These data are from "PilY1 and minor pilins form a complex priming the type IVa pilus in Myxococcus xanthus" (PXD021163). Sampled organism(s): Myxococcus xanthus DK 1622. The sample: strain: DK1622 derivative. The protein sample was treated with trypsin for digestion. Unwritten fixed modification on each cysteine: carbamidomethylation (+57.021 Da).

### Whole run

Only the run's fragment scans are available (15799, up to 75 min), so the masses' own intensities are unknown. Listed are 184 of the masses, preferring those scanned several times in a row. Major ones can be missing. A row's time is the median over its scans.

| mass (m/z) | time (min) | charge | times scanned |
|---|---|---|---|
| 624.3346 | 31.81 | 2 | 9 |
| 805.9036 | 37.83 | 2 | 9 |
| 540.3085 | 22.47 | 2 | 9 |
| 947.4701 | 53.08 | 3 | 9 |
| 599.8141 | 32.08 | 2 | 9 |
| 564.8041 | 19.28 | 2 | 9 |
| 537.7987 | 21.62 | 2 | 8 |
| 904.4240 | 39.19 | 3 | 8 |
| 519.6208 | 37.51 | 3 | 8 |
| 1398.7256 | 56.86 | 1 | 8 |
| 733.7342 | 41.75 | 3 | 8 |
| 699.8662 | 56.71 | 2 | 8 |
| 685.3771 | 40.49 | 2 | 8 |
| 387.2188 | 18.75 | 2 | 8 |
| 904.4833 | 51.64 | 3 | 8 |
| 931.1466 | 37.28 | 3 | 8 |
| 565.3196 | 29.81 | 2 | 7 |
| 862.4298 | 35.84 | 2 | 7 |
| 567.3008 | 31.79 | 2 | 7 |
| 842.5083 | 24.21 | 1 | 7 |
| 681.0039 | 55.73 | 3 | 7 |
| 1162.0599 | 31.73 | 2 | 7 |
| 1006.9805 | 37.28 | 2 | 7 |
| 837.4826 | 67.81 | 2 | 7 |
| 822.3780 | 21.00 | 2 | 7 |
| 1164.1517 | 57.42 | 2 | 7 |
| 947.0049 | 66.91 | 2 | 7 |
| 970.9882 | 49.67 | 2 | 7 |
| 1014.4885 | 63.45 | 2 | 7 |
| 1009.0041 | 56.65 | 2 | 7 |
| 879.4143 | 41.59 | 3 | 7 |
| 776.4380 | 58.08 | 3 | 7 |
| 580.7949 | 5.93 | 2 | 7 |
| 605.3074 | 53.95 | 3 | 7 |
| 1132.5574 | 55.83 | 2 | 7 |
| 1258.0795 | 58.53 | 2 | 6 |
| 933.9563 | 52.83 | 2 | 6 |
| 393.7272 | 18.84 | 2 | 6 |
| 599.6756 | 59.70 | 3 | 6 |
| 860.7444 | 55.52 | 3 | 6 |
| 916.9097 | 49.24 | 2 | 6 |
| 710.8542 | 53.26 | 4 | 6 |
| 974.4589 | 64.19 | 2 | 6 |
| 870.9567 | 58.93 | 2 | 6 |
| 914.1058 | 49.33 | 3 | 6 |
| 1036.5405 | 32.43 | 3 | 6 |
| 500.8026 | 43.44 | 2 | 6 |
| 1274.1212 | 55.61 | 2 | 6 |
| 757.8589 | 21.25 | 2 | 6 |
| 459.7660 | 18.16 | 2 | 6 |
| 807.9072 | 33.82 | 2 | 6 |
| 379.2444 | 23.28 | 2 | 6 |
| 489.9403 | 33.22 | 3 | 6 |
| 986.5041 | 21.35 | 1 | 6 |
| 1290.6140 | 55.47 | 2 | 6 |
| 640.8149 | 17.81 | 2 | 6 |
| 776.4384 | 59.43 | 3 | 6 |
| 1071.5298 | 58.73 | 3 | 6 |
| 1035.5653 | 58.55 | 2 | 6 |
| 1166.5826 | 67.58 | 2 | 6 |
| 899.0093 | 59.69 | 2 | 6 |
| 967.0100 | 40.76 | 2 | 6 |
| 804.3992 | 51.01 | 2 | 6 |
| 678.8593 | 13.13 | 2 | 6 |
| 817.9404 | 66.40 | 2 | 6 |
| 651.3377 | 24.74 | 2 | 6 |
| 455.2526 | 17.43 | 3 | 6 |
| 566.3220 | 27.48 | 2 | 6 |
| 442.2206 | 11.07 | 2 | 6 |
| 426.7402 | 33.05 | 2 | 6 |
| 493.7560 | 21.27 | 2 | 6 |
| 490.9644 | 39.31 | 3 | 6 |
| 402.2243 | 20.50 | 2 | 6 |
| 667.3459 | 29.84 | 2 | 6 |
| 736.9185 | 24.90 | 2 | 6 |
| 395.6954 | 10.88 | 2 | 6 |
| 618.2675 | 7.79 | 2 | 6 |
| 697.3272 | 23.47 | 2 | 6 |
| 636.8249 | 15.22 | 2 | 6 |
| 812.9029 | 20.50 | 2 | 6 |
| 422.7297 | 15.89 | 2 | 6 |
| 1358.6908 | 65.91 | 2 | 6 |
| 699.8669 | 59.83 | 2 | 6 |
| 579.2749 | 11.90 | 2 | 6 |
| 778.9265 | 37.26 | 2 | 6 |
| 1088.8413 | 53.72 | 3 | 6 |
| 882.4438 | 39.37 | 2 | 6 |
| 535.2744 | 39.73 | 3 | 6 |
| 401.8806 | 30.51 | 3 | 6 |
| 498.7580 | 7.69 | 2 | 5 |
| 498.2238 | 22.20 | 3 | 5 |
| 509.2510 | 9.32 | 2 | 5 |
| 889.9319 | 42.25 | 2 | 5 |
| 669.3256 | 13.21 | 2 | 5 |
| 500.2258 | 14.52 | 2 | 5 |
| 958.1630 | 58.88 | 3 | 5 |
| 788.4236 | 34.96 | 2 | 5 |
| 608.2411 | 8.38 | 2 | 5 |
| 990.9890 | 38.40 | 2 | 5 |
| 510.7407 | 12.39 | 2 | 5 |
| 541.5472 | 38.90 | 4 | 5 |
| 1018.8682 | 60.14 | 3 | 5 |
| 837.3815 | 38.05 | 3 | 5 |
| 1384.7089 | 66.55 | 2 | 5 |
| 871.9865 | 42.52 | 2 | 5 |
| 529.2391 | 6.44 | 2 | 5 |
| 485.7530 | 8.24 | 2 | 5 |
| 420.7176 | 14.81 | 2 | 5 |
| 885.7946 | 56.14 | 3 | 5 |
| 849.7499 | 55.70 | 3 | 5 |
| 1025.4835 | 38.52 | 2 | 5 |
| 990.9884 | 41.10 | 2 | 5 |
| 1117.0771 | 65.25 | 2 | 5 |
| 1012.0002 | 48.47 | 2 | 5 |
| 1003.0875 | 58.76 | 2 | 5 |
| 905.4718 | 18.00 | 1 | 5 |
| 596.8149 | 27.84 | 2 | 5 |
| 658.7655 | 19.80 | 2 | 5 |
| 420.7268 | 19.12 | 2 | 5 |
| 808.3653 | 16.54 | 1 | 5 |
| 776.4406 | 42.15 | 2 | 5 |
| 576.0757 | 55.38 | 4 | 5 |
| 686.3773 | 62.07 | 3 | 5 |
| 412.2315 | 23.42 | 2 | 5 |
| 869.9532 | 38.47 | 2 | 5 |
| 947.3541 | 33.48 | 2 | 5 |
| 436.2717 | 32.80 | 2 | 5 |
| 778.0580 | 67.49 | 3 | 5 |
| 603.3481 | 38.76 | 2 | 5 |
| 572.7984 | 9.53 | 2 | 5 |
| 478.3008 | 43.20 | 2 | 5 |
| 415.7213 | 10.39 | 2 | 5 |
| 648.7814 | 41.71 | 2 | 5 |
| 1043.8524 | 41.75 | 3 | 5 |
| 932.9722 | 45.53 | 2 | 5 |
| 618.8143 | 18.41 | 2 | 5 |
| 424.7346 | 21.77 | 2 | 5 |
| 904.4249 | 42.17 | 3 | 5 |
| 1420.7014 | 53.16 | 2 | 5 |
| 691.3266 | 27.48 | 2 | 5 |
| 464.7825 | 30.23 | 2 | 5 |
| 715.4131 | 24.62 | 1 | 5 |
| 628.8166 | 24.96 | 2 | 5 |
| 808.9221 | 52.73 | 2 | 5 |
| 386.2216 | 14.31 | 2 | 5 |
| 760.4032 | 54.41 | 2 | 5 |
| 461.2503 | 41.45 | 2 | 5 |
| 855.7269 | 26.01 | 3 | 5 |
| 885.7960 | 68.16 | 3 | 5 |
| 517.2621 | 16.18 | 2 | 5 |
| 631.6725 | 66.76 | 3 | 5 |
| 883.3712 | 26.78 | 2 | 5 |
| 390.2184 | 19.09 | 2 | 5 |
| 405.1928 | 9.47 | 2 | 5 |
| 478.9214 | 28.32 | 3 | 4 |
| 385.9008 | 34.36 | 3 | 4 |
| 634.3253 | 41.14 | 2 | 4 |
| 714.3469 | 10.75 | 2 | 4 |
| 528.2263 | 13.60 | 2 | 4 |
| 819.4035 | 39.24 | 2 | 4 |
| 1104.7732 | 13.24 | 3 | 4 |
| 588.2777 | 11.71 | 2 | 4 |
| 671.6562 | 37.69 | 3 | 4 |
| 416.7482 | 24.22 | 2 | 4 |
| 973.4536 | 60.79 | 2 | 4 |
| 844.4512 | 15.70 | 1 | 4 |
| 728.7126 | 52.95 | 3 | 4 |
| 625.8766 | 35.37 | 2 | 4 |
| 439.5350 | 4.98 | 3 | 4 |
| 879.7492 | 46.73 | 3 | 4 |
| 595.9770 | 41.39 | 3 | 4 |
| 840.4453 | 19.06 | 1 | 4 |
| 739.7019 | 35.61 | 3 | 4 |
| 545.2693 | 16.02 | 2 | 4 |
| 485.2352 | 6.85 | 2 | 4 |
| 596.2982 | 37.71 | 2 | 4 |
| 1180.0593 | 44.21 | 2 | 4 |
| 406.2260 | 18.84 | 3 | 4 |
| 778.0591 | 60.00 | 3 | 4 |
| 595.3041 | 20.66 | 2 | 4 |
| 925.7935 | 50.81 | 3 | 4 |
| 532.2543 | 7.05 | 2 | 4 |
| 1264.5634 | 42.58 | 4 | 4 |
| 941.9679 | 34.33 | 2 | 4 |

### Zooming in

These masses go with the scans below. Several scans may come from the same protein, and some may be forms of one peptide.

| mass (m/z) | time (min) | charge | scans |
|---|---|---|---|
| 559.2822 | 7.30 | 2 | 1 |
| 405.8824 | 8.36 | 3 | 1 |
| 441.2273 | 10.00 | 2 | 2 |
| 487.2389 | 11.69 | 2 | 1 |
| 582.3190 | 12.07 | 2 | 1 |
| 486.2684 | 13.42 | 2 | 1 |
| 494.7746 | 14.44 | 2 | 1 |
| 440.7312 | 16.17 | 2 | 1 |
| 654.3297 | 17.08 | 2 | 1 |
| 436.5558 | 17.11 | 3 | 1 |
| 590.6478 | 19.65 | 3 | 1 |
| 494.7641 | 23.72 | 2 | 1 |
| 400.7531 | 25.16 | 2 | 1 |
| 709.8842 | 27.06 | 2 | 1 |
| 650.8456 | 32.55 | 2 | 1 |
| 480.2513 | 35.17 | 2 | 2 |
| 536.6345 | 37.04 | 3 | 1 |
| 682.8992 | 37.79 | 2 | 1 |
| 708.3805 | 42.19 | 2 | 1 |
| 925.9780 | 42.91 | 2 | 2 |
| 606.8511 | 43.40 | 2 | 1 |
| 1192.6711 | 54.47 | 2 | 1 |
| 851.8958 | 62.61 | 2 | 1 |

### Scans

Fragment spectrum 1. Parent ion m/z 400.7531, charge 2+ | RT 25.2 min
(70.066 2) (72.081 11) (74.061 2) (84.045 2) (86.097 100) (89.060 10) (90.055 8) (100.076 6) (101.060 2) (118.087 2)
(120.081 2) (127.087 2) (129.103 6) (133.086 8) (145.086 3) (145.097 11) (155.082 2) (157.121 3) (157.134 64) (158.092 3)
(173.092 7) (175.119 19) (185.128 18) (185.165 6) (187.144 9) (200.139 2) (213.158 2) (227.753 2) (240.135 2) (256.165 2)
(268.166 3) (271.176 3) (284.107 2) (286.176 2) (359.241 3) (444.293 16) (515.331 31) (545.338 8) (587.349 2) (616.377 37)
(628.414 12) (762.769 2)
Labelled peaks: y1 +R 175.119 | y3 +LA 359.241 | y5 +SV 545.338 | y6 +A 616.377 | b2 +AI 185.128 | b3 +A 256.165 | y1-NH3 158.092 | a2 157.134 | int VL-CO 185.165 | int VL 213.158 | immonium V 72.081 | immonium L/I 86.097
Putative peptide: AIASVLAR (0.70); else ALASVLAR (0.15); else another sequence or form (0.15)
I/L variants: identical fragment masses.
Protein: 3-oxoacyl-(Acyl-carrier-protein) reductase (MXAN_6909, Q1CX50)

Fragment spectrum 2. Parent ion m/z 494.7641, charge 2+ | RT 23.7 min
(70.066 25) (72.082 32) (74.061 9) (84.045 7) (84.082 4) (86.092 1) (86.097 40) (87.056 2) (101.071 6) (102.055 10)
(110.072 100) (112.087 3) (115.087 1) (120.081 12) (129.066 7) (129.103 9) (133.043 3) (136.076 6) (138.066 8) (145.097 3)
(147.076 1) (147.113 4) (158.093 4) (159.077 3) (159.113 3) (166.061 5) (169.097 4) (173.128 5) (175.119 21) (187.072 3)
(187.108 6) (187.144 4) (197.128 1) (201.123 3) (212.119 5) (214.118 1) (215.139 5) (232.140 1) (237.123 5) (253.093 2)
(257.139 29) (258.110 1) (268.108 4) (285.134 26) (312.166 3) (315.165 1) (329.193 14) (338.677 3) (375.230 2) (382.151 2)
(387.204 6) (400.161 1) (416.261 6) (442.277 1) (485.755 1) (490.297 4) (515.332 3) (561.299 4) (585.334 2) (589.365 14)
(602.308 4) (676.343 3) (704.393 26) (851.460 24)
Labelled peaks: y1 +R 175.119 | y4 +TLT 490.297 | y5 +V 589.365 | y6 +D 704.393 | y7 +F 851.460 | b2 +HF 285.134 | b3 +D 400.161 | y1-NH3 158.093 | b3-H2O 382.151 | a2 257.139 | precursor-H2O++ 485.755 | int VT-CO 173.128 | int TL-CO 187.144 | int TL-H2O 197.128 | int VT 201.123 | int TL 215.139 | immonium V 72.082 | immonium T 74.061 | immonium L/I 86.097 | immonium H 110.072 | immonium R-NH3 112.087 | immonium F 120.081
Putative peptide: HFDVTLTR (0.99)
Protein: Lipoprotein (MXAN_2215, Q1DA87)

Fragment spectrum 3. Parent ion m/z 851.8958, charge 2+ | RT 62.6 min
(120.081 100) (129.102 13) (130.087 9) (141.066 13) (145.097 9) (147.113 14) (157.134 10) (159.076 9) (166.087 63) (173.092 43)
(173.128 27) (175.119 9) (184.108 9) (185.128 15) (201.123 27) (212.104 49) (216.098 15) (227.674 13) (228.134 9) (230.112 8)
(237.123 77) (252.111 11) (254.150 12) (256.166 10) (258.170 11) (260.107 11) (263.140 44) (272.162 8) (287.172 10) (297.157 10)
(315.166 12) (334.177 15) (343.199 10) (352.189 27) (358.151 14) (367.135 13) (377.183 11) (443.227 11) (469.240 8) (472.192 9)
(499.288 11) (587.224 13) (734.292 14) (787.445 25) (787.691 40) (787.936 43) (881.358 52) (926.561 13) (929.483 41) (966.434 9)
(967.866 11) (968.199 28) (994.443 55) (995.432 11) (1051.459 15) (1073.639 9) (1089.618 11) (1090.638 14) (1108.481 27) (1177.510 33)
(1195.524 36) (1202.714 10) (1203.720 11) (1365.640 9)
Labelled peaks: y1 +F 166.087 | y2 +A 237.123 | b3 +GYH 358.151 | b4 +N 472.192 | b5 +D 587.224 | b6 +F 734.292 | b7 +F 881.358 | b8 +L 994.443 | b9 +G 1051.459 | b10 +G 1108.481 | b11 +S 1195.524 | b13 +LG 1365.640 | y4-H2O 377.183 | b11-H2O 1177.510 | int GTA-H2O 212.104 | int LGG 228.134 | int GTA 230.112 | int LGT-H2O 254.150 | int LGT 272.162 | int LGGS 315.166 | int LGTA 343.199 | int HND 367.135 | immonium F 120.081
Putative peptide: GYHNDFFLGGSLGTAF (0.99)
Protein: Outer membrane protein beta-barrel domain-containing protein (MXAN_4686, Q1D3C1)

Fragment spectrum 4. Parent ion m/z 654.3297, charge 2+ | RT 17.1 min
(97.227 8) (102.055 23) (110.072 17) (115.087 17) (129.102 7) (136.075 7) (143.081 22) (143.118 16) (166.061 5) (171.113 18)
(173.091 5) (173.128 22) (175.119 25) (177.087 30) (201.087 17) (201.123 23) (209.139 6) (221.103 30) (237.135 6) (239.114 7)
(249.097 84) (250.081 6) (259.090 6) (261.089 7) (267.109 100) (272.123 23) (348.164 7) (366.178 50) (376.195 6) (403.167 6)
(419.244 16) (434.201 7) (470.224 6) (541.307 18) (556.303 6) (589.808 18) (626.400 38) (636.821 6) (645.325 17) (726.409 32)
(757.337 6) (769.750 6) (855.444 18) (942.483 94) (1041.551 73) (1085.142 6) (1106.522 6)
Labelled peaks: y1 +R 175.119 | y3 +ML 419.244 | y4 +H 556.303 | y6 +AV 726.409 | y7 +E 855.444 | y8 +S 942.483 | y9 +V 1041.551 | y10++ +H 589.808 | b2 +EH 267.109 | b3 +V 366.178 | b2-H2O 249.097 | b3-H2O 348.164 | a1 102.055 | a2 239.114 | precursor-H2O++ 645.325 | int AV-CO 143.118 | int AV 171.113 | int EA-CO 173.091 | int EA 201.087 | int HV-CO 209.139 | int HV 237.135 | immonium H 110.072
Putative peptide: EHVSEAVHMLR (0.99)
Protein: Encapsulin nanocompartment cargo protein EncB (encB, Q1D6H3)

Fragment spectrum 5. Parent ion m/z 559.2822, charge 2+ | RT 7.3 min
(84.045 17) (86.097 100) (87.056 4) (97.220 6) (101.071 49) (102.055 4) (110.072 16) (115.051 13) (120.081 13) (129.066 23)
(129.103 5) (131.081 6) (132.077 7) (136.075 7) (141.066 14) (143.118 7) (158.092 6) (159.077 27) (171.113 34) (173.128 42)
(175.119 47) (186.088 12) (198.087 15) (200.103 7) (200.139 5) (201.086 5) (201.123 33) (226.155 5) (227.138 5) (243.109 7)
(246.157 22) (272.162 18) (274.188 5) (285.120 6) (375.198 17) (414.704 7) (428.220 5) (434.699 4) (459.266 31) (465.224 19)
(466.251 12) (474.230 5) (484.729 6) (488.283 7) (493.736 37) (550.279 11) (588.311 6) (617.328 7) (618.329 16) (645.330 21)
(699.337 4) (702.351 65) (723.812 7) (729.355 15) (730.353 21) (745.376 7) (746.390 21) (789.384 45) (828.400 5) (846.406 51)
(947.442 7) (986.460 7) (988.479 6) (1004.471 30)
Labelled peaks: y1 +R 175.119 | y2 +V 274.188 | y4 +GQ 459.266 | y5 +E 588.311 | y6 +G 645.330 | y7 +G 702.351 | y8 +S 789.384 | y9 +G 846.406 | y10 +T 947.442 | y10++ 474.230 | y11 +G 1004.471 | b2 +LG 171.113 | b3 +T 272.162 | y1-NH3 158.092 | y9-H2O 828.400 | y9-H2O++ 414.704 | y10-H2O++ 465.224 | y11-H2O 986.460 | y11-H2O++ 493.736 | a2 143.118 | precursor-H2O++ 550.279 | int GG-CO 87.056 | int GG 115.051 | int GT-CO 131.081 | int GT-H2O 141.066 | int GT 159.077 | int GQ 186.088 | immonium E-H2O 84.045 | immonium L/I 86.097 | immonium Q 101.071 | immonium E 102.055
Putative peptide: LGTGSGGEGQVR (0.99)
Protein: Lipoprotein (MXAN_4030, Q1D564)

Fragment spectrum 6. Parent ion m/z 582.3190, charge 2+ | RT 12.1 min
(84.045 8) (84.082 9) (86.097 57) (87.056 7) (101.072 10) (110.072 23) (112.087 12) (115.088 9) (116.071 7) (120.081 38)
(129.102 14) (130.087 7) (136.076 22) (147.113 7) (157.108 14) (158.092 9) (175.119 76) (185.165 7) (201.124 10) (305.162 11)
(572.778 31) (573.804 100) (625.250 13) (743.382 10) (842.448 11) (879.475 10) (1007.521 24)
Labelled peaks: y1 +R 175.119 | y8 879.475 | y9 +Q 1007.521 | b7 743.382 | b8 +V 842.448 | y1-H2O 157.108 | y1-NH3 158.092 | y2-NH3 305.162 | precursor-NH3++ 573.804 | immonium Q-NH3 84.045 | immonium N 87.056 | immonium Q 101.072 | immonium R-NH3 112.087 | immonium F 120.081
Putative peptide: RQVSSNAVFR (0.99)
Protein: Fibronectin type III domain protein (MXAN_2561, Q1D993)

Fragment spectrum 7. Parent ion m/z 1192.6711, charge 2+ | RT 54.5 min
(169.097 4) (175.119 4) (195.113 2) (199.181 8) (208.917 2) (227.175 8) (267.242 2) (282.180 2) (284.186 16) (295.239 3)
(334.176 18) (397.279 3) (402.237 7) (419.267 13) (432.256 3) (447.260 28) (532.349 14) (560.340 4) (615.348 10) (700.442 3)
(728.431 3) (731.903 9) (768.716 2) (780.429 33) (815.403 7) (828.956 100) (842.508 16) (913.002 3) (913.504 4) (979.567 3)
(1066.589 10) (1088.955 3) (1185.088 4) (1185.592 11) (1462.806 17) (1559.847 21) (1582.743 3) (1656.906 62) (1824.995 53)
Labelled peaks: y1 +R 175.119 | y4 +GSL 432.256 | y8 842.508 | y9 +H 979.567 | y10 +S 1066.589 | y14 1462.806 | y14++ 731.903 | y15 +P 1559.847 | y15++ 780.429 | y16 +P 1656.906 | y16++ 828.956 | y18 +PA 1824.995 | y18++ 913.002 | b2 +LL 227.175 | b4 +YG 447.260 | b5 +L 560.340 | b7 +PA 728.431 | y6-NH3 615.348 | a2 199.181 | a4 419.267 | a5 532.349 | a7 700.442 | int PA 169.097 | int PP 195.113 | int LPA 282.180 | int LYG 334.176 | y18++ isotope 913.504
Putative peptide: LLYGLPAPPPAVESHPLTVGSLR (0.99)
Protein: Encapsulin nanocompartment cargo protein EncB (encB, Q1D6H3)

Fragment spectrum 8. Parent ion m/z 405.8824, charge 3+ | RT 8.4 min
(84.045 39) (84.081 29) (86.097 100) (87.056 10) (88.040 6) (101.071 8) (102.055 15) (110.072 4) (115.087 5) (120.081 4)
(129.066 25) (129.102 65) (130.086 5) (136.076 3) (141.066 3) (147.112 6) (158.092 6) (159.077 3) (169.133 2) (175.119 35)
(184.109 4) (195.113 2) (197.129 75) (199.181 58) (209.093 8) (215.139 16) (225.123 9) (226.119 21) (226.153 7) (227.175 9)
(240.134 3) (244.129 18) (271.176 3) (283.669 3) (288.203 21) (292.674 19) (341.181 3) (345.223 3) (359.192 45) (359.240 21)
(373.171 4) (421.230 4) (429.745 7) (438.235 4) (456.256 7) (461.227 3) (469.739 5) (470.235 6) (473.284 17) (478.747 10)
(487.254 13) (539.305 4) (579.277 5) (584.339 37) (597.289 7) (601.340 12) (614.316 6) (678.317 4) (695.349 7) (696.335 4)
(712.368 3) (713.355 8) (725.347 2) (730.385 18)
Labelled peaks: y1 +R 175.119 | y2 +L 288.203 | y3 +A 359.240 | y4 +N 473.284 | y5 +Q 601.340 | y6 +E 730.385 | y7++ +K 429.745 | y8++ +D 487.254 | y1-NH3 158.092 | y2-NH3 271.176 | y4-NH3 456.256 | y6-H2O 712.368 | y6-NH3 713.355 | y7-NH3++ 421.230 | y8-NH3++ 478.747 | b2-H2O 225.123 | b5-H2O 597.289 | b6-H2O 725.347 | a1 102.055 | a2 215.139 | int DKE 373.171 | immonium E-H2O 84.045 | immonium K-NH3 84.081 | immonium L/I 86.097 | immonium N 87.056 | immonium D 88.040 | immonium Q 101.071
Putative peptide: EIDKEQNALR (0.99)
Protein: Outer membrane protein, OmpH family (MXAN_4727, Q1D384)

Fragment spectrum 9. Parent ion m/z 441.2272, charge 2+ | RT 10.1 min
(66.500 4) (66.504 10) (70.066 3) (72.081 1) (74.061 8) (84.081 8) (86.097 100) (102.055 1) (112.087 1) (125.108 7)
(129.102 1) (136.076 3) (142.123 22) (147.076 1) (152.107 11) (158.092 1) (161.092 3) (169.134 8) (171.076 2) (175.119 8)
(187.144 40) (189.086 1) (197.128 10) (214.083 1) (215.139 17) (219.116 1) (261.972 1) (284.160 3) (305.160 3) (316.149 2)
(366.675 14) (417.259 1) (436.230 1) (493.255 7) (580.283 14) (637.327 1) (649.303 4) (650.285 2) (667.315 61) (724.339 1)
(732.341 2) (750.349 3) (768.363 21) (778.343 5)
Labelled peaks: y1 +R 175.119 | y3 +NF 436.230 | y4 +G 493.255 | y5 +S 580.283 | y6 +S 667.315 | y7 +T 768.363 | b2 +LT 215.139 | y1-NH3 158.092 | y2-NH3 305.160 | y6-H2O 649.303 | y6-NH3 650.285 | y7-H2O 750.349 | b2-H2O 197.128 | b3-H2O 284.160 | a2 187.144 | int TS-CO 161.092 | int TS-H2O 171.076 | int TS 189.086 | immonium T 74.061 | immonium L/I 86.097 | immonium R-NH3 112.087
Putative peptide: LTSSGNFR (0.99)
Protein: Outer membrane protein beta-barrel domain-containing protein (MXAN_4686, Q1D3C1)

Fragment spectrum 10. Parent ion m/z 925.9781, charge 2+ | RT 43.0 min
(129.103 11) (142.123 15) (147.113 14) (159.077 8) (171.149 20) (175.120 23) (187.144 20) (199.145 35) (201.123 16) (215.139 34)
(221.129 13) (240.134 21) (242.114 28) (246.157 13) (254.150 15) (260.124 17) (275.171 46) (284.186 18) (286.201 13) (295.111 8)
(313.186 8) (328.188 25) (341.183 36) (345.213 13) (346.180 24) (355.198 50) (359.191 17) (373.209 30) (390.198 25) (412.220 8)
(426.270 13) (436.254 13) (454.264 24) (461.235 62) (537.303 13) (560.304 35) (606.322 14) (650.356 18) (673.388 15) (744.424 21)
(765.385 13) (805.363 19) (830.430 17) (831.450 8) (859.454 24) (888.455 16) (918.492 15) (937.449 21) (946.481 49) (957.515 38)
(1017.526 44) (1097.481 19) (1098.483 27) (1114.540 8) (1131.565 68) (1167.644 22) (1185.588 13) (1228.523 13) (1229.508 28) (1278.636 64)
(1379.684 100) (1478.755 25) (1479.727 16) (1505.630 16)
Labelled peaks: y1 +K 147.113 | y3 +GA 275.171 | y4 +D 390.198 | y5 +A 461.235 | y6 +V 560.304 | y7 +L 673.388 | y8 +A 744.424 | y9 +D 859.454 | y10 +S 946.481 | y11 +A 1017.526 | y12 +N 1131.565 | y13 +F 1278.636 | y14 +T 1379.684 | y15 +V 1478.755 | b2 +LT 215.139 | b4 +GT 373.209 | y1-H2O 129.103 | y2-NH3 201.123 | y12-NH3 1114.540 | b3-H2O 254.150 | b4-H2O 355.198 | b5-H2O 454.264 | b9-NH3 888.455 | a2 187.144 | a4 345.213 | int TG 159.077 | int TGT-H2O 242.114 | int TGT 260.124 | int TGTV 359.191
Putative peptide: LTGTVTFNASDALVADGAK (0.99)
Protein: Fibronectin type III domain protein (MXAN_2561, Q1D993)

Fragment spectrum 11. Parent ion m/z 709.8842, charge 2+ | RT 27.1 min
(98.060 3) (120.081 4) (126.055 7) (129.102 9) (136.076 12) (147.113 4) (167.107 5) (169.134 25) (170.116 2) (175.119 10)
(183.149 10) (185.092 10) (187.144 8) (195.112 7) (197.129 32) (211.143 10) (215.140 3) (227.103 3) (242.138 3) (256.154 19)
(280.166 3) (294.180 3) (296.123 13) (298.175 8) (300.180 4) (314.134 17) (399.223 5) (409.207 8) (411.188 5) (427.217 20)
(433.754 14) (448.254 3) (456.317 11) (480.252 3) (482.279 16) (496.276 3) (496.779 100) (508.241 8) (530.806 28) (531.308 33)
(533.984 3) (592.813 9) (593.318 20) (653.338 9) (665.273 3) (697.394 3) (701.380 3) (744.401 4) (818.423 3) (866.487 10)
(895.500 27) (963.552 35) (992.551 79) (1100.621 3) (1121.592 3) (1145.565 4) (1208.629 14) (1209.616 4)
Labelled peaks: y1 +R 175.119 | y6 697.394 | y8 +PT 895.500 | y8++ 448.254 | y9 +P 992.551 | y9++ 496.779 | y10 +E 1121.592 | y11 +S 1208.629 | y12++ +P 653.338 | b2 +LP 211.143 | b3 +S 298.175 | b4 +E 427.217 | y4-NH3 480.252 | b3-H2O 280.166 | b4-H2O 409.207 | a2 183.149 | a4 399.223 | precursor-NH3++ 701.380 | int PS 185.092 | int PP 195.112 | int EP 227.103 | int PSE-H2O 296.123 | int PSE 314.134 | int PSEP 411.188 | int PPTSL 496.276 | int PSEPP 508.241
Putative peptide: LPSEPPTSLPPQR (0.99)
Protein: Encapsulin nanocompartment cargo protein EncB (encB, Q1D6H3)

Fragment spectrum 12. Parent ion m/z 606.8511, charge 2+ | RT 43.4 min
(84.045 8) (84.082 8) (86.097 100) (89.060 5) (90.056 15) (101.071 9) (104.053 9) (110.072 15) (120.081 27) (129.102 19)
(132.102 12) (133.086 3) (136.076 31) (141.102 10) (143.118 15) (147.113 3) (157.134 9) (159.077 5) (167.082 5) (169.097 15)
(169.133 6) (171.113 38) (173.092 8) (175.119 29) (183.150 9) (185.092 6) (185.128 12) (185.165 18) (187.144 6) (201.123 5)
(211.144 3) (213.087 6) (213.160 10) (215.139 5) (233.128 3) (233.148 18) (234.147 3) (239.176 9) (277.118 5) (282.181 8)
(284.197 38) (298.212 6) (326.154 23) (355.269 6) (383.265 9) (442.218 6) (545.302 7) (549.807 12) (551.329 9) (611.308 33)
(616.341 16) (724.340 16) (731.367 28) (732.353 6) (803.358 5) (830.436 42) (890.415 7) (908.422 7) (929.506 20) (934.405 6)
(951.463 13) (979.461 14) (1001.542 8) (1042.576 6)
Labelled peaks: y1 +R 175.119 | y5 545.302 | y6 +A 616.341 | y7 +D 731.367 | y8 +V 830.436 | y9 +V 929.506 | b2 +VA 171.113 | b3 +L 284.197 | b4 +V 383.265 | a2 143.118 | a4 355.269 | immonium L/I 86.097
Putative peptide: VALVVDAVVGDR (0.99)
Protein: histidine kinase (MXAN_6029, Q1CZK9)

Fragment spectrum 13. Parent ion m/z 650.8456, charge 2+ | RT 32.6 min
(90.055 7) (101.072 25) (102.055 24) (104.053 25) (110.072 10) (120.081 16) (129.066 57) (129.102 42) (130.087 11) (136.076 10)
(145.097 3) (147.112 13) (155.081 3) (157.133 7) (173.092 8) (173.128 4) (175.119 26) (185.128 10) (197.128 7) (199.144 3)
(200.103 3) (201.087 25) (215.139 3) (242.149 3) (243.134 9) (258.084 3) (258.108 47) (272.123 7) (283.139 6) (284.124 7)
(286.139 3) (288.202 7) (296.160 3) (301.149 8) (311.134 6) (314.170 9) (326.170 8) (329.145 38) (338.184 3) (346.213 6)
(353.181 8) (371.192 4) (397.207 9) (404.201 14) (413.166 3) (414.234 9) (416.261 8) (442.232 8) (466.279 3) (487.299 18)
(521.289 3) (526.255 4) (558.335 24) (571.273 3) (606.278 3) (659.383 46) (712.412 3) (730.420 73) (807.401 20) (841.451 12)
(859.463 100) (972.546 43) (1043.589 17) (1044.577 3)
Labelled peaks: y1 +R 175.119 | y2 +L 288.202 | y3 +Q 416.261 | y4 +A 487.299 | y5 +A 558.335 | y6 +T 659.383 | y7 +A 730.420 | y8 +E 859.463 | y9 +L 972.546 | y10 +A 1043.589 | b2 +GA 129.066 | b3 +E 258.108 | b4 +A 329.145 | b5 +L 442.232 | b6 +E 571.273 | y7-H2O 712.412 | y8-H2O 841.451 | b4-H2O 311.134 | a2 101.072 | a4 301.149 | a5 414.234 | int AT-CO 145.097 | int AT-H2O 155.081 | int AL-CO 157.133 | int AT 173.092 | int AL 185.128 | int AQ 200.103 | int AE 201.087 | int LE-CO 215.139 | int QL 242.149 | int LE 243.134 | int AEA 272.123 | int EAL-H2O 296.160 | int EAL 314.170 | immonium E 102.055
Putative peptide: GAEALEATAAQLR (0.99)
Protein: 3-oxoacyl-(Acyl-carrier-protein) reductase (MXAN_6909, Q1CX50)

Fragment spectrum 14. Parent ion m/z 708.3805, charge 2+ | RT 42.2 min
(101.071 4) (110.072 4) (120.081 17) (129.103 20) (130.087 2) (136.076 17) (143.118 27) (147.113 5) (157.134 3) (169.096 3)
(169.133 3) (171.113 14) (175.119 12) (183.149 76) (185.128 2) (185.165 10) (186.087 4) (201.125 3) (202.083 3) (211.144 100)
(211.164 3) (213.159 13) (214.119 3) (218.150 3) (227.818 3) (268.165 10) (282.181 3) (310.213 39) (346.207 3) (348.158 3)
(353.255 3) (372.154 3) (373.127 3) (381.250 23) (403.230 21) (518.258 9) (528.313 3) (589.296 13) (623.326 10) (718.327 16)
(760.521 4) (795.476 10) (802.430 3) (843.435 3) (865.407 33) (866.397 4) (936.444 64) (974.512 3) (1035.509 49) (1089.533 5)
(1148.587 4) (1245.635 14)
Labelled peaks: y1 +K 147.113 | y2 +A 218.150 | y3 +Q 346.207 | y4 +G 403.230 | y5 +D 518.258 | y6 +A 589.296 | y7 +E 718.327 | y8 +F 865.407 | y9 +A 936.444 | y10 +V 1035.509 | y11 +L 1148.587 | y12 +P 1245.635 | y12++ 623.326 | b2 +AV 171.113 | b3 +P 268.165 | b4 +L 381.250 | y1-H2O 129.103 | y1-NH3 130.087 | y2-NH3 201.125 | a2 143.118 | a4 353.255 | int PL-CO 183.149 | int LV-CO 185.165 | int GQ 186.087 | int PL 211.144 | int LV 213.159 | int VPL 310.213 | int AFE 348.158 | int ADGQ 372.154 | immonium Q 101.071 | immonium F 120.081
Putative peptide: AVPLVAFEADGQAK (0.99)
Protein: Lipoprotein (MXAN_2215, Q1DA87)

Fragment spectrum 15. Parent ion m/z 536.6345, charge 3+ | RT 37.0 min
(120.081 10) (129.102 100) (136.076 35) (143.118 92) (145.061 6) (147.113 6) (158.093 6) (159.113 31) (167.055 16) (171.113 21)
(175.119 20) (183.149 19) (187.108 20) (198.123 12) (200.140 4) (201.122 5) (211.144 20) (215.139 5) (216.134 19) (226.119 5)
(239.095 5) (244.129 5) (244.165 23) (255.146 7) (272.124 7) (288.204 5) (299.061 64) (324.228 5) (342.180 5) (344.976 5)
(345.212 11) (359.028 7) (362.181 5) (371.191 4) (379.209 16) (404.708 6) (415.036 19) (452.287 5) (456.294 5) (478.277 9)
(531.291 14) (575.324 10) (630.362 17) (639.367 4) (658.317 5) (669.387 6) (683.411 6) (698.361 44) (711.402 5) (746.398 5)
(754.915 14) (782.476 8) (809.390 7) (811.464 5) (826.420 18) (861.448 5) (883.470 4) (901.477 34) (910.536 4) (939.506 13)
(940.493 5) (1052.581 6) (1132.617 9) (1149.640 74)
Labelled peaks: y1 +R 175.119 | y3 +GF 379.209 | y4 +V 478.277 | y6 +YG 698.361 | y7 +Q 826.420 | y8 +L 939.506 | y9 +L 1052.581 | y10 +P 1149.640 | y10++ 575.324 | y11++ +K 639.367 | y13++ +GS 711.402 | y14++ +S 754.915 | b2 +VS 187.108 | b3 +G 244.129 | b7 669.387 | b8 +L 782.476 | b9 +Q 910.536 | y1-NH3 158.093 | y3-NH3 362.181 | y7-NH3 809.390 | y10-NH3 1132.617 | y14-NH3++ 746.398 | b3-H2O 226.119 | a2 159.113 | a3 216.134 | int SG 145.061 | int PL-CO 183.149 | int PL 211.144 | int PLL 324.228 | int PLLQ 452.287 | immonium F 120.081 | immonium Y 136.076
Putative peptide: VSGSKPLLQYGVGFR (0.99)
Protein: Outer membrane protein beta-barrel domain-containing protein (MXAN_4686, Q1D3C1)

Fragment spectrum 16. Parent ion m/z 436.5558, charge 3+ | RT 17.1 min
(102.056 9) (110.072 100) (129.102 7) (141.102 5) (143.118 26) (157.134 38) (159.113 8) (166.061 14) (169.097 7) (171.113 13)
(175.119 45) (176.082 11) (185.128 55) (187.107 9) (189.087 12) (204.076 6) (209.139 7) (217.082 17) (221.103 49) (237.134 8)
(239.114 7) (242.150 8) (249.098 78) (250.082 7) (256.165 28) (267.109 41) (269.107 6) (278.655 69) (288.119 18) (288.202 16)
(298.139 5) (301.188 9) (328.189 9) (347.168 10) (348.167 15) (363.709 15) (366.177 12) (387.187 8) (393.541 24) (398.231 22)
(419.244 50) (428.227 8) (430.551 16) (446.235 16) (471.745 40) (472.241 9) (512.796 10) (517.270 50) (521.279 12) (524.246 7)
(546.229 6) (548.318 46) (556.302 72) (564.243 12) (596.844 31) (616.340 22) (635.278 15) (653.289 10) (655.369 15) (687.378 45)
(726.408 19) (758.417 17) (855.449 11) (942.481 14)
The same neutral mass as scan 4, at another charge and at about the same time. The peaks in common include that scan's b2, b3, y1, y3, y4, y6, y7 and y8.
Labelled peaks: y1 +R 175.119 | y2 +L 288.202 | y3 +M 419.244 | y4 +H 556.302 | y4++ 278.655 | y5 +V 655.369 | y5++ 328.189 | y6 +A 726.408 | y6++ 363.709 | y7 +E 855.449 | y7++ 428.227 | y8 +S 942.481 | y8++ 471.745 | y9++ +V 521.279 | y10+++ +H 393.541 | b2 +EH 267.109 | b3 +V 366.177 | b6 +SEA 653.289 | b2-H2O 249.098 | b3-H2O 348.167 | b5-H2O 564.243 | b6-H2O 635.278 | a1 102.056 | a2 239.114 | precursor-H2O+++ 430.551 | int AV-CO 143.118 | int VS-CO 159.113 | int VS-H2O 169.097 | int AV 171.113 | int VS 187.107 | int SE-CO 189.087 | int HV-CO 209.139 | int SE 217.082 | int HV 237.134 | int HM 269.107 | int SEA 288.119 | int VSEA 387.187 | immonium H 110.072
Putative peptide: EHVSEAVHMLR (0.99)
Protein: Encapsulin nanocompartment cargo protein EncB (encB, Q1D6H3)

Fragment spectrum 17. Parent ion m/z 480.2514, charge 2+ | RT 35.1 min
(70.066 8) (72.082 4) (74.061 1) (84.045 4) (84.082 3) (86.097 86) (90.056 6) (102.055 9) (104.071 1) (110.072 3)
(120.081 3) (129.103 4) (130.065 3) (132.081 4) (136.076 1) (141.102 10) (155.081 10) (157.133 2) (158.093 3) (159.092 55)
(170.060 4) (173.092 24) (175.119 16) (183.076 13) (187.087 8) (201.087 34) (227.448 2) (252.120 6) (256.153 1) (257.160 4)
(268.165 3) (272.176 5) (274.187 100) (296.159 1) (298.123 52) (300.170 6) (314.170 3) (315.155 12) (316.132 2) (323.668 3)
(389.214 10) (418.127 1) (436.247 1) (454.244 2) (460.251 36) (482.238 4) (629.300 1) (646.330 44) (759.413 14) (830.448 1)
Labelled peaks: y1 +R 175.119 | y2 +V 274.187 | y3 +D 389.214 | y4 +A 460.251 | y5 +W 646.330 | y5++ 323.668 | y6 +L 759.413 | y7 +A 830.448 | b2 +EA 201.087 | b3 +L 314.170 | y1-NH3 158.093 | y2-NH3 257.160 | y5-NH3 629.300 | y5-NH3++ 315.155 | b2-H2O 183.076 | b3-H2O 296.159 | b4-H2O 482.238 | a1 102.055 | a2 173.092 | int LW-CO 272.176 | int LW 300.170 | immonium V 72.082 | immonium E-H2O 84.045 | immonium L/I 86.097 | immonium W 159.092
Putative peptide: EALWADVR (0.99)
Protein: Outer membrane protein beta-barrel domain-containing protein (MXAN_4686, Q1D3C1)

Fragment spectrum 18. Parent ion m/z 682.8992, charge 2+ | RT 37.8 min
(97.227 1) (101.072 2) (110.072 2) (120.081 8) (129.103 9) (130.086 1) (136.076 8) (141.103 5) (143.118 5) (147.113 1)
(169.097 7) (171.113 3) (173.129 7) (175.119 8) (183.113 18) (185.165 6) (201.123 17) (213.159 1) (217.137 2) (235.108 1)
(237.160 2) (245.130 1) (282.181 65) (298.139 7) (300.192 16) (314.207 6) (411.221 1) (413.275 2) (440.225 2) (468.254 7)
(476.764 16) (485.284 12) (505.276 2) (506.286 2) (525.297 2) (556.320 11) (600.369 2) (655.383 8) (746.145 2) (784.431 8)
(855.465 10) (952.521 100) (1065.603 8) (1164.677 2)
Labelled peaks: y1 +R 175.119 | y5 485.284 | y6 +A 556.320 | y7 +V 655.383 | y8 +E 784.431 | y9 +A 855.465 | y10 +P 952.521 | y10++ 476.764 | y11 +L 1065.603 | y12 +V 1164.677 | b2 +VT 201.123 | b3 +V 300.192 | b4 +L 413.275 | y5-NH3 468.254 | b2-H2O 183.113 | b3-H2O 282.181 | a2 173.129 | int PA-CO 141.103 | int VA-CO 143.118 | int PA 169.097 | int VA 171.113 | int VL-CO 185.165 | int VL 213.159 | int PAE 298.139 | int TVL 314.207 | int LPAE 411.221
Putative peptide: VTVLPAEVAPGGVR (0.99)
Protein: Lipoprotein (MXAN_4030, Q1D564)

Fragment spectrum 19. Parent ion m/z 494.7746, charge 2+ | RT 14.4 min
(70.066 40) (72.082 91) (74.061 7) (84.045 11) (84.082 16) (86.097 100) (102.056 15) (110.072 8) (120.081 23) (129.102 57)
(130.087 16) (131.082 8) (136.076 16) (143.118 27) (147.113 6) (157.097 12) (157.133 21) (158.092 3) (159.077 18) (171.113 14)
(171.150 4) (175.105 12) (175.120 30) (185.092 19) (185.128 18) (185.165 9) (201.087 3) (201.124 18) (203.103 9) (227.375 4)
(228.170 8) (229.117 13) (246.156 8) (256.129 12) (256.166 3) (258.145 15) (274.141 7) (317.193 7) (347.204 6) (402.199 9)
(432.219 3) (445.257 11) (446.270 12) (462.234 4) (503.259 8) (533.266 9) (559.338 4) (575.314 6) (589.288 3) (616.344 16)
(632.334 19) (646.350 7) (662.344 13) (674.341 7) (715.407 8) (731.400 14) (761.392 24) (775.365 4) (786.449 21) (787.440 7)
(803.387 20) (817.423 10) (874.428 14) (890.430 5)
Labelled peaks: y1 +R 175.120 | y2 +A 246.156 | y3 +A 317.193 | y4 +D 432.219 | y5 +T 533.266 | y6 +V 632.334 | y7 +V 731.400 | b2 +SA 159.077 | b3 +V 258.145 | y1-NH3 158.092 | a2 131.082 | immonium V 72.082 | immonium T 74.061
Putative peptide: SAVVVTDAAR (0.99)
Protein: Aminotransferase, class I (MXAN_0531, Q1DEX3)

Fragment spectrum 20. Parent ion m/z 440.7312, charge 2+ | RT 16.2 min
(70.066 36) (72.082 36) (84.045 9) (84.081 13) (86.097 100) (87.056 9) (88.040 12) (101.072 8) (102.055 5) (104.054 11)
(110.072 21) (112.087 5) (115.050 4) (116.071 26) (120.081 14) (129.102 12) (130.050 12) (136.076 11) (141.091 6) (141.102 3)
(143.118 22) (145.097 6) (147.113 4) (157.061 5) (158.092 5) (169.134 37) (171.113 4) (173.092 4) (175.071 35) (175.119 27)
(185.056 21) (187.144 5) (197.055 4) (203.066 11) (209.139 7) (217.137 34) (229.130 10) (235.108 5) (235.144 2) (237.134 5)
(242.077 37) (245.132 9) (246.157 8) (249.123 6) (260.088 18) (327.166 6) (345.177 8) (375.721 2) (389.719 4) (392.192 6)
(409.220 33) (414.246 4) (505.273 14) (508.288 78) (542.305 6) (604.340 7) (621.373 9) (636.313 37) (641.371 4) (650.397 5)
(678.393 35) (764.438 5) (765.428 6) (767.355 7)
Labelled peaks: y1 +R 175.119 | y2 +A 246.157 | y3 +Y 409.220 | y4 +V 508.288 | y5 +I 621.373 | y6 +G 678.393 | y7 +S 765.428 | b2 +DS 203.066 | b3 +G 260.088 | y1-NH3 158.092 | y2-NH3 229.130 | y3-NH3 392.192 | y5-NH3 604.340 | b2-H2O 185.056 | b3-H2O 242.077 | a1 88.040 | a2 175.071 | int GI-CO 143.118 | int GI 171.113 | int YA 235.108 | immonium V 72.082 | immonium L/I 86.097 | immonium R-NH3 112.087 | immonium Y 136.076
Putative peptide: DSGIVYAR (0.99)
Protein: Outer membrane protein, OmpH family (MXAN_4727, Q1D384)

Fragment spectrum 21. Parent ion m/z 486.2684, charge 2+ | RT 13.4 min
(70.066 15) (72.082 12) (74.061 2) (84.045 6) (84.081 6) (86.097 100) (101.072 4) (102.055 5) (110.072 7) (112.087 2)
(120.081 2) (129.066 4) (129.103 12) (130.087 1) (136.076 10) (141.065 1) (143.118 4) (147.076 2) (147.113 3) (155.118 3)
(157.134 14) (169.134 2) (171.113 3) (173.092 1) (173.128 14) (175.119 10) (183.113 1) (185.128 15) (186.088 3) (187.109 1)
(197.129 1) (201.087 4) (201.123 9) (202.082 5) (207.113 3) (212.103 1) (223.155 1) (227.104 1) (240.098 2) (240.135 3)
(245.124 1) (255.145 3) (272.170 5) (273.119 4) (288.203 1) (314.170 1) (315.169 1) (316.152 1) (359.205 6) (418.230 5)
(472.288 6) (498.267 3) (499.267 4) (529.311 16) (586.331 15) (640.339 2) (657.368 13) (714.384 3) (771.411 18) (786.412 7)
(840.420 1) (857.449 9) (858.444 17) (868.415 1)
Labelled peaks: y1 +R 175.119 | y2 +L 288.203 | y4 +PS 472.288 | y5 +G 529.311 | y6 +G 586.331 | y7 +A 657.368 | y8 +G 714.384 | y9 +G 771.411 | y10 +S 858.444 | b2 +LS 201.123 | b4 +GG 315.169 | y7-NH3 640.339 | b2-H2O 183.113 | b3-H2O 240.135 | a2 173.128 | int GA-CO 101.072 | int GA 129.066 | int GGA 186.088 | int SGG 202.082 | int GGP 212.103 | int SGGA 273.119 | immonium P 70.066 | immonium L/I 86.097 | immonium R-NH3 112.087
Putative peptide: LSGGAGGPSLR (0.99)
Protein: Lipoprotein (MXAN_2215, Q1DA87)

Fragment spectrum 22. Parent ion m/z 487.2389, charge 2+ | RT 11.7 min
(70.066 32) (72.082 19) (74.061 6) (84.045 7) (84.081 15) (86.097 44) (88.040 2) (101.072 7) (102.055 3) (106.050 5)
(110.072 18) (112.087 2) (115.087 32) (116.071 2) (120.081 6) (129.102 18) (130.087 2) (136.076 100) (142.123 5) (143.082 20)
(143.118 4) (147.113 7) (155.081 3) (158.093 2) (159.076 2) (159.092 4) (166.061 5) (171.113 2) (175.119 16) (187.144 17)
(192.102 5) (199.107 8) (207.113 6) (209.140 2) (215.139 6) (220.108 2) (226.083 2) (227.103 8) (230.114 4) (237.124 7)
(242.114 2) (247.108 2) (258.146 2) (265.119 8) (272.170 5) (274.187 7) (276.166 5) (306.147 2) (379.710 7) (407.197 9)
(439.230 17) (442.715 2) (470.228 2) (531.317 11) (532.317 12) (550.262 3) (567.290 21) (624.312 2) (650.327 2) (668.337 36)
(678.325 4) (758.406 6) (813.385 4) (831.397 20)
Labelled peaks: y1 +R 175.119 | y2 +T 276.166 | y3 +Y 439.230 | y4 +Q 567.290 | y5 +T 668.337 | y6 +Y 831.397 | b2 +AA 143.082 | b3 +Y 306.147 | b4 +T 407.197 | y1-NH3 158.093 | y4-NH3 550.262 | y5-H2O 650.327 | y6-H2O 813.385 | y7-H2O++ 442.715 | a2 115.087 | int TQ 230.114 | int YT-CO 237.124 | int YT-H2O 247.108 | int YT 265.119 | immonium T 74.061 | immonium Q-NH3 84.045 | immonium Q 101.072 | immonium R-NH3 112.087 | immonium Y 136.076
Putative peptide: AAYTQYTR (0.99)
Protein: Peptidylprolyl cis-trans isomerase (MXAN_0468, Q1DF35)

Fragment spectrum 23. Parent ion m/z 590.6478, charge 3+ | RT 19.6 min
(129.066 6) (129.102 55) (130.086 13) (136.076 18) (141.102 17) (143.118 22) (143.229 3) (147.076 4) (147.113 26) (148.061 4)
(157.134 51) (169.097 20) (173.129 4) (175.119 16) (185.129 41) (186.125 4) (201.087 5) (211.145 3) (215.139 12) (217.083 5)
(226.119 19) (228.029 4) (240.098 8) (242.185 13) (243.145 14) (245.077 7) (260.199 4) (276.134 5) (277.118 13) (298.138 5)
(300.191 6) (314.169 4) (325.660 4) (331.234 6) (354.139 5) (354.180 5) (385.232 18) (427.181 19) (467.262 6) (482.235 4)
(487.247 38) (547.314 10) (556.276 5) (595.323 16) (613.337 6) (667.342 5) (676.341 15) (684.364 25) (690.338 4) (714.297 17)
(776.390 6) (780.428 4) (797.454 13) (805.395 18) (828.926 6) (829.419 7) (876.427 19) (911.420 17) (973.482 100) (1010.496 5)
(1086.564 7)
Labelled peaks: y1 +K 147.113 | y2 +I 260.199 | y3 +A 331.234 | y5 +SE 547.314 | y6 +E 676.341 | y7 +E 805.395 | y8 +A 876.427 | y9 +P 973.482 | y9++ 487.247 | y10 +I 1086.564 | y15++ 828.926 | b2 +LA 185.129 | b3 +E 314.169 | b5 +QN 556.276 | b6 +K 684.364 | b7 +I 797.454 | y1-H2O 129.102 | y1-NH3 130.086 | y2-H2O 242.185 | b6-NH3 667.342 | b7-NH3 780.428 | a2 157.134 | int PA-CO 141.102 | int PA 169.097 | int AE 201.087 | int IP 211.145 | int ES 217.083 | int NK 243.145 | int PAE 298.138 | int PAEE 427.181
Putative peptide: LAEQNKIPAEESEAIK (0.99)
Protein: oxoglutarate dehydrogenase (succinyl-transferring) (sucA, Q1CZK3)

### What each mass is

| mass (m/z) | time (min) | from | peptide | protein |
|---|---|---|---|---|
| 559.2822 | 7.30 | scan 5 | LGTGSGGEGQVR | Lipoprotein (Q1D564) |
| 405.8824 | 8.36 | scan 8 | EIDKEQNALR | Outer membrane protein, OmpH family (Q1D384) |
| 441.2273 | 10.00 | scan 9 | LTSSGNFR | Outer membrane protein beta-barrel domain-containing protein (Q1D3C1) |
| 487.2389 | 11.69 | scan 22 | AAYTQYTR | Peptidylprolyl cis-trans isomerase (Q1DF35) |
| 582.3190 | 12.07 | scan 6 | RQVSSNAVFR | Fibronectin type III domain protein (Q1D993) |
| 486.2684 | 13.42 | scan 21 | LSGGAGGPSLR | Lipoprotein (Q1DA87) |
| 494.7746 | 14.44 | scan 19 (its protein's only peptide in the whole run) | SAVVVTDAAR | Aminotransferase, class I (Q1DEX3) (rests on one peptide) |
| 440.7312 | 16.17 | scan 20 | DSGIVYAR | Outer membrane protein, OmpH family (Q1D384) |
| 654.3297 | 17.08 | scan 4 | EHVSEAVHMLR | encB |
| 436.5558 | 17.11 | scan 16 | EHVSEAVHMLR | encB |
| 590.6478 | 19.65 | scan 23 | LAEQNKIPAEESEAIK | sucA |
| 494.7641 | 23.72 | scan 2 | HFDVTLTR | Lipoprotein (Q1DA87) |
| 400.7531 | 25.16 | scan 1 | AIASVLAR (I or L uncertain) | 3-oxoacyl-(Acyl-carrier-protein) reductase (Q1CX50) |
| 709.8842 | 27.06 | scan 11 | LPSEPPTSLPPQR | encB |
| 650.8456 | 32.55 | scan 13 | GAEALEATAAQLR | 3-oxoacyl-(Acyl-carrier-protein) reductase (Q1CX50) |
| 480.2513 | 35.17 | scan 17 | EALWADVR | Outer membrane protein beta-barrel domain-containing protein (Q1D3C1) |
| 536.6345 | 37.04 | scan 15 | VSGSKPLLQYGVGFR | Outer membrane protein beta-barrel domain-containing protein (Q1D3C1) |
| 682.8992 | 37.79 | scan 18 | VTVLPAEVAPGGVR | Lipoprotein (Q1D564) |
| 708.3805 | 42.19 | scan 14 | AVPLVAFEADGQAK | Lipoprotein (Q1DA87) |
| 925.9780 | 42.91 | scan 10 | LTGTVTFNASDALVADGAK | Fibronectin type III domain protein (Q1D993) |
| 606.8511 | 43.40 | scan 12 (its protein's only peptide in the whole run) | VALVVDAVVGDR | histidine kinase (Q1CZK9) (rests on one peptide) |
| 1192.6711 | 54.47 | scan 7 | LLYGLPAPPPAVESHPLTVGSLR | encB |
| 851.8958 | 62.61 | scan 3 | GYHNDFFLGGSLGTAF | Outer membrane protein beta-barrel domain-containing protein (Q1D3C1) |

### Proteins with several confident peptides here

- Scans 1 and 13: 2 peptides of 3-oxoacyl-(Acyl-carrier-protein) reductase (MXAN_6909, Q1CX50). These scans cover residues 22-29 and 40-52 of its 256 residues.
- Scans 2, 14 and 21: 3 peptides of Lipoprotein (MXAN_2215, Q1DA87). These scans cover residues 286-299, 381-388 and 434-444 of its 505 residues.
- Scans 3, 9, 15 and 17: 4 peptides of Outer membrane protein beta-barrel domain-containing protein (MXAN_4686, Q1D3C1). These scans cover residues 151-158, 221-235, 240-247 and 260-275 of its 275 residues.
- Scans 4, 7, 11 and 16: 3 peptides of Encapsulin nanocompartment cargo protein EncB (encB, Q1D6H3). These scans cover residues 54-64 and 113-148 of its 158 residues.
- Scans 5 and 18: 2 peptides of Lipoprotein (MXAN_4030, Q1D564). These scans cover residues 216-229 and 793-804 of its 871 residues.
- Scans 6 and 10: 2 peptides of Fibronectin type III domain protein (MXAN_2561, Q1D993). These scans cover residues 110-128 and 227-236 of its 319 residues.
- Scans 8 and 20: 2 peptides of Outer membrane protein, OmpH family (MXAN_4727, Q1D384). These scans cover residues 64-73 and 152-159 of its 187 residues.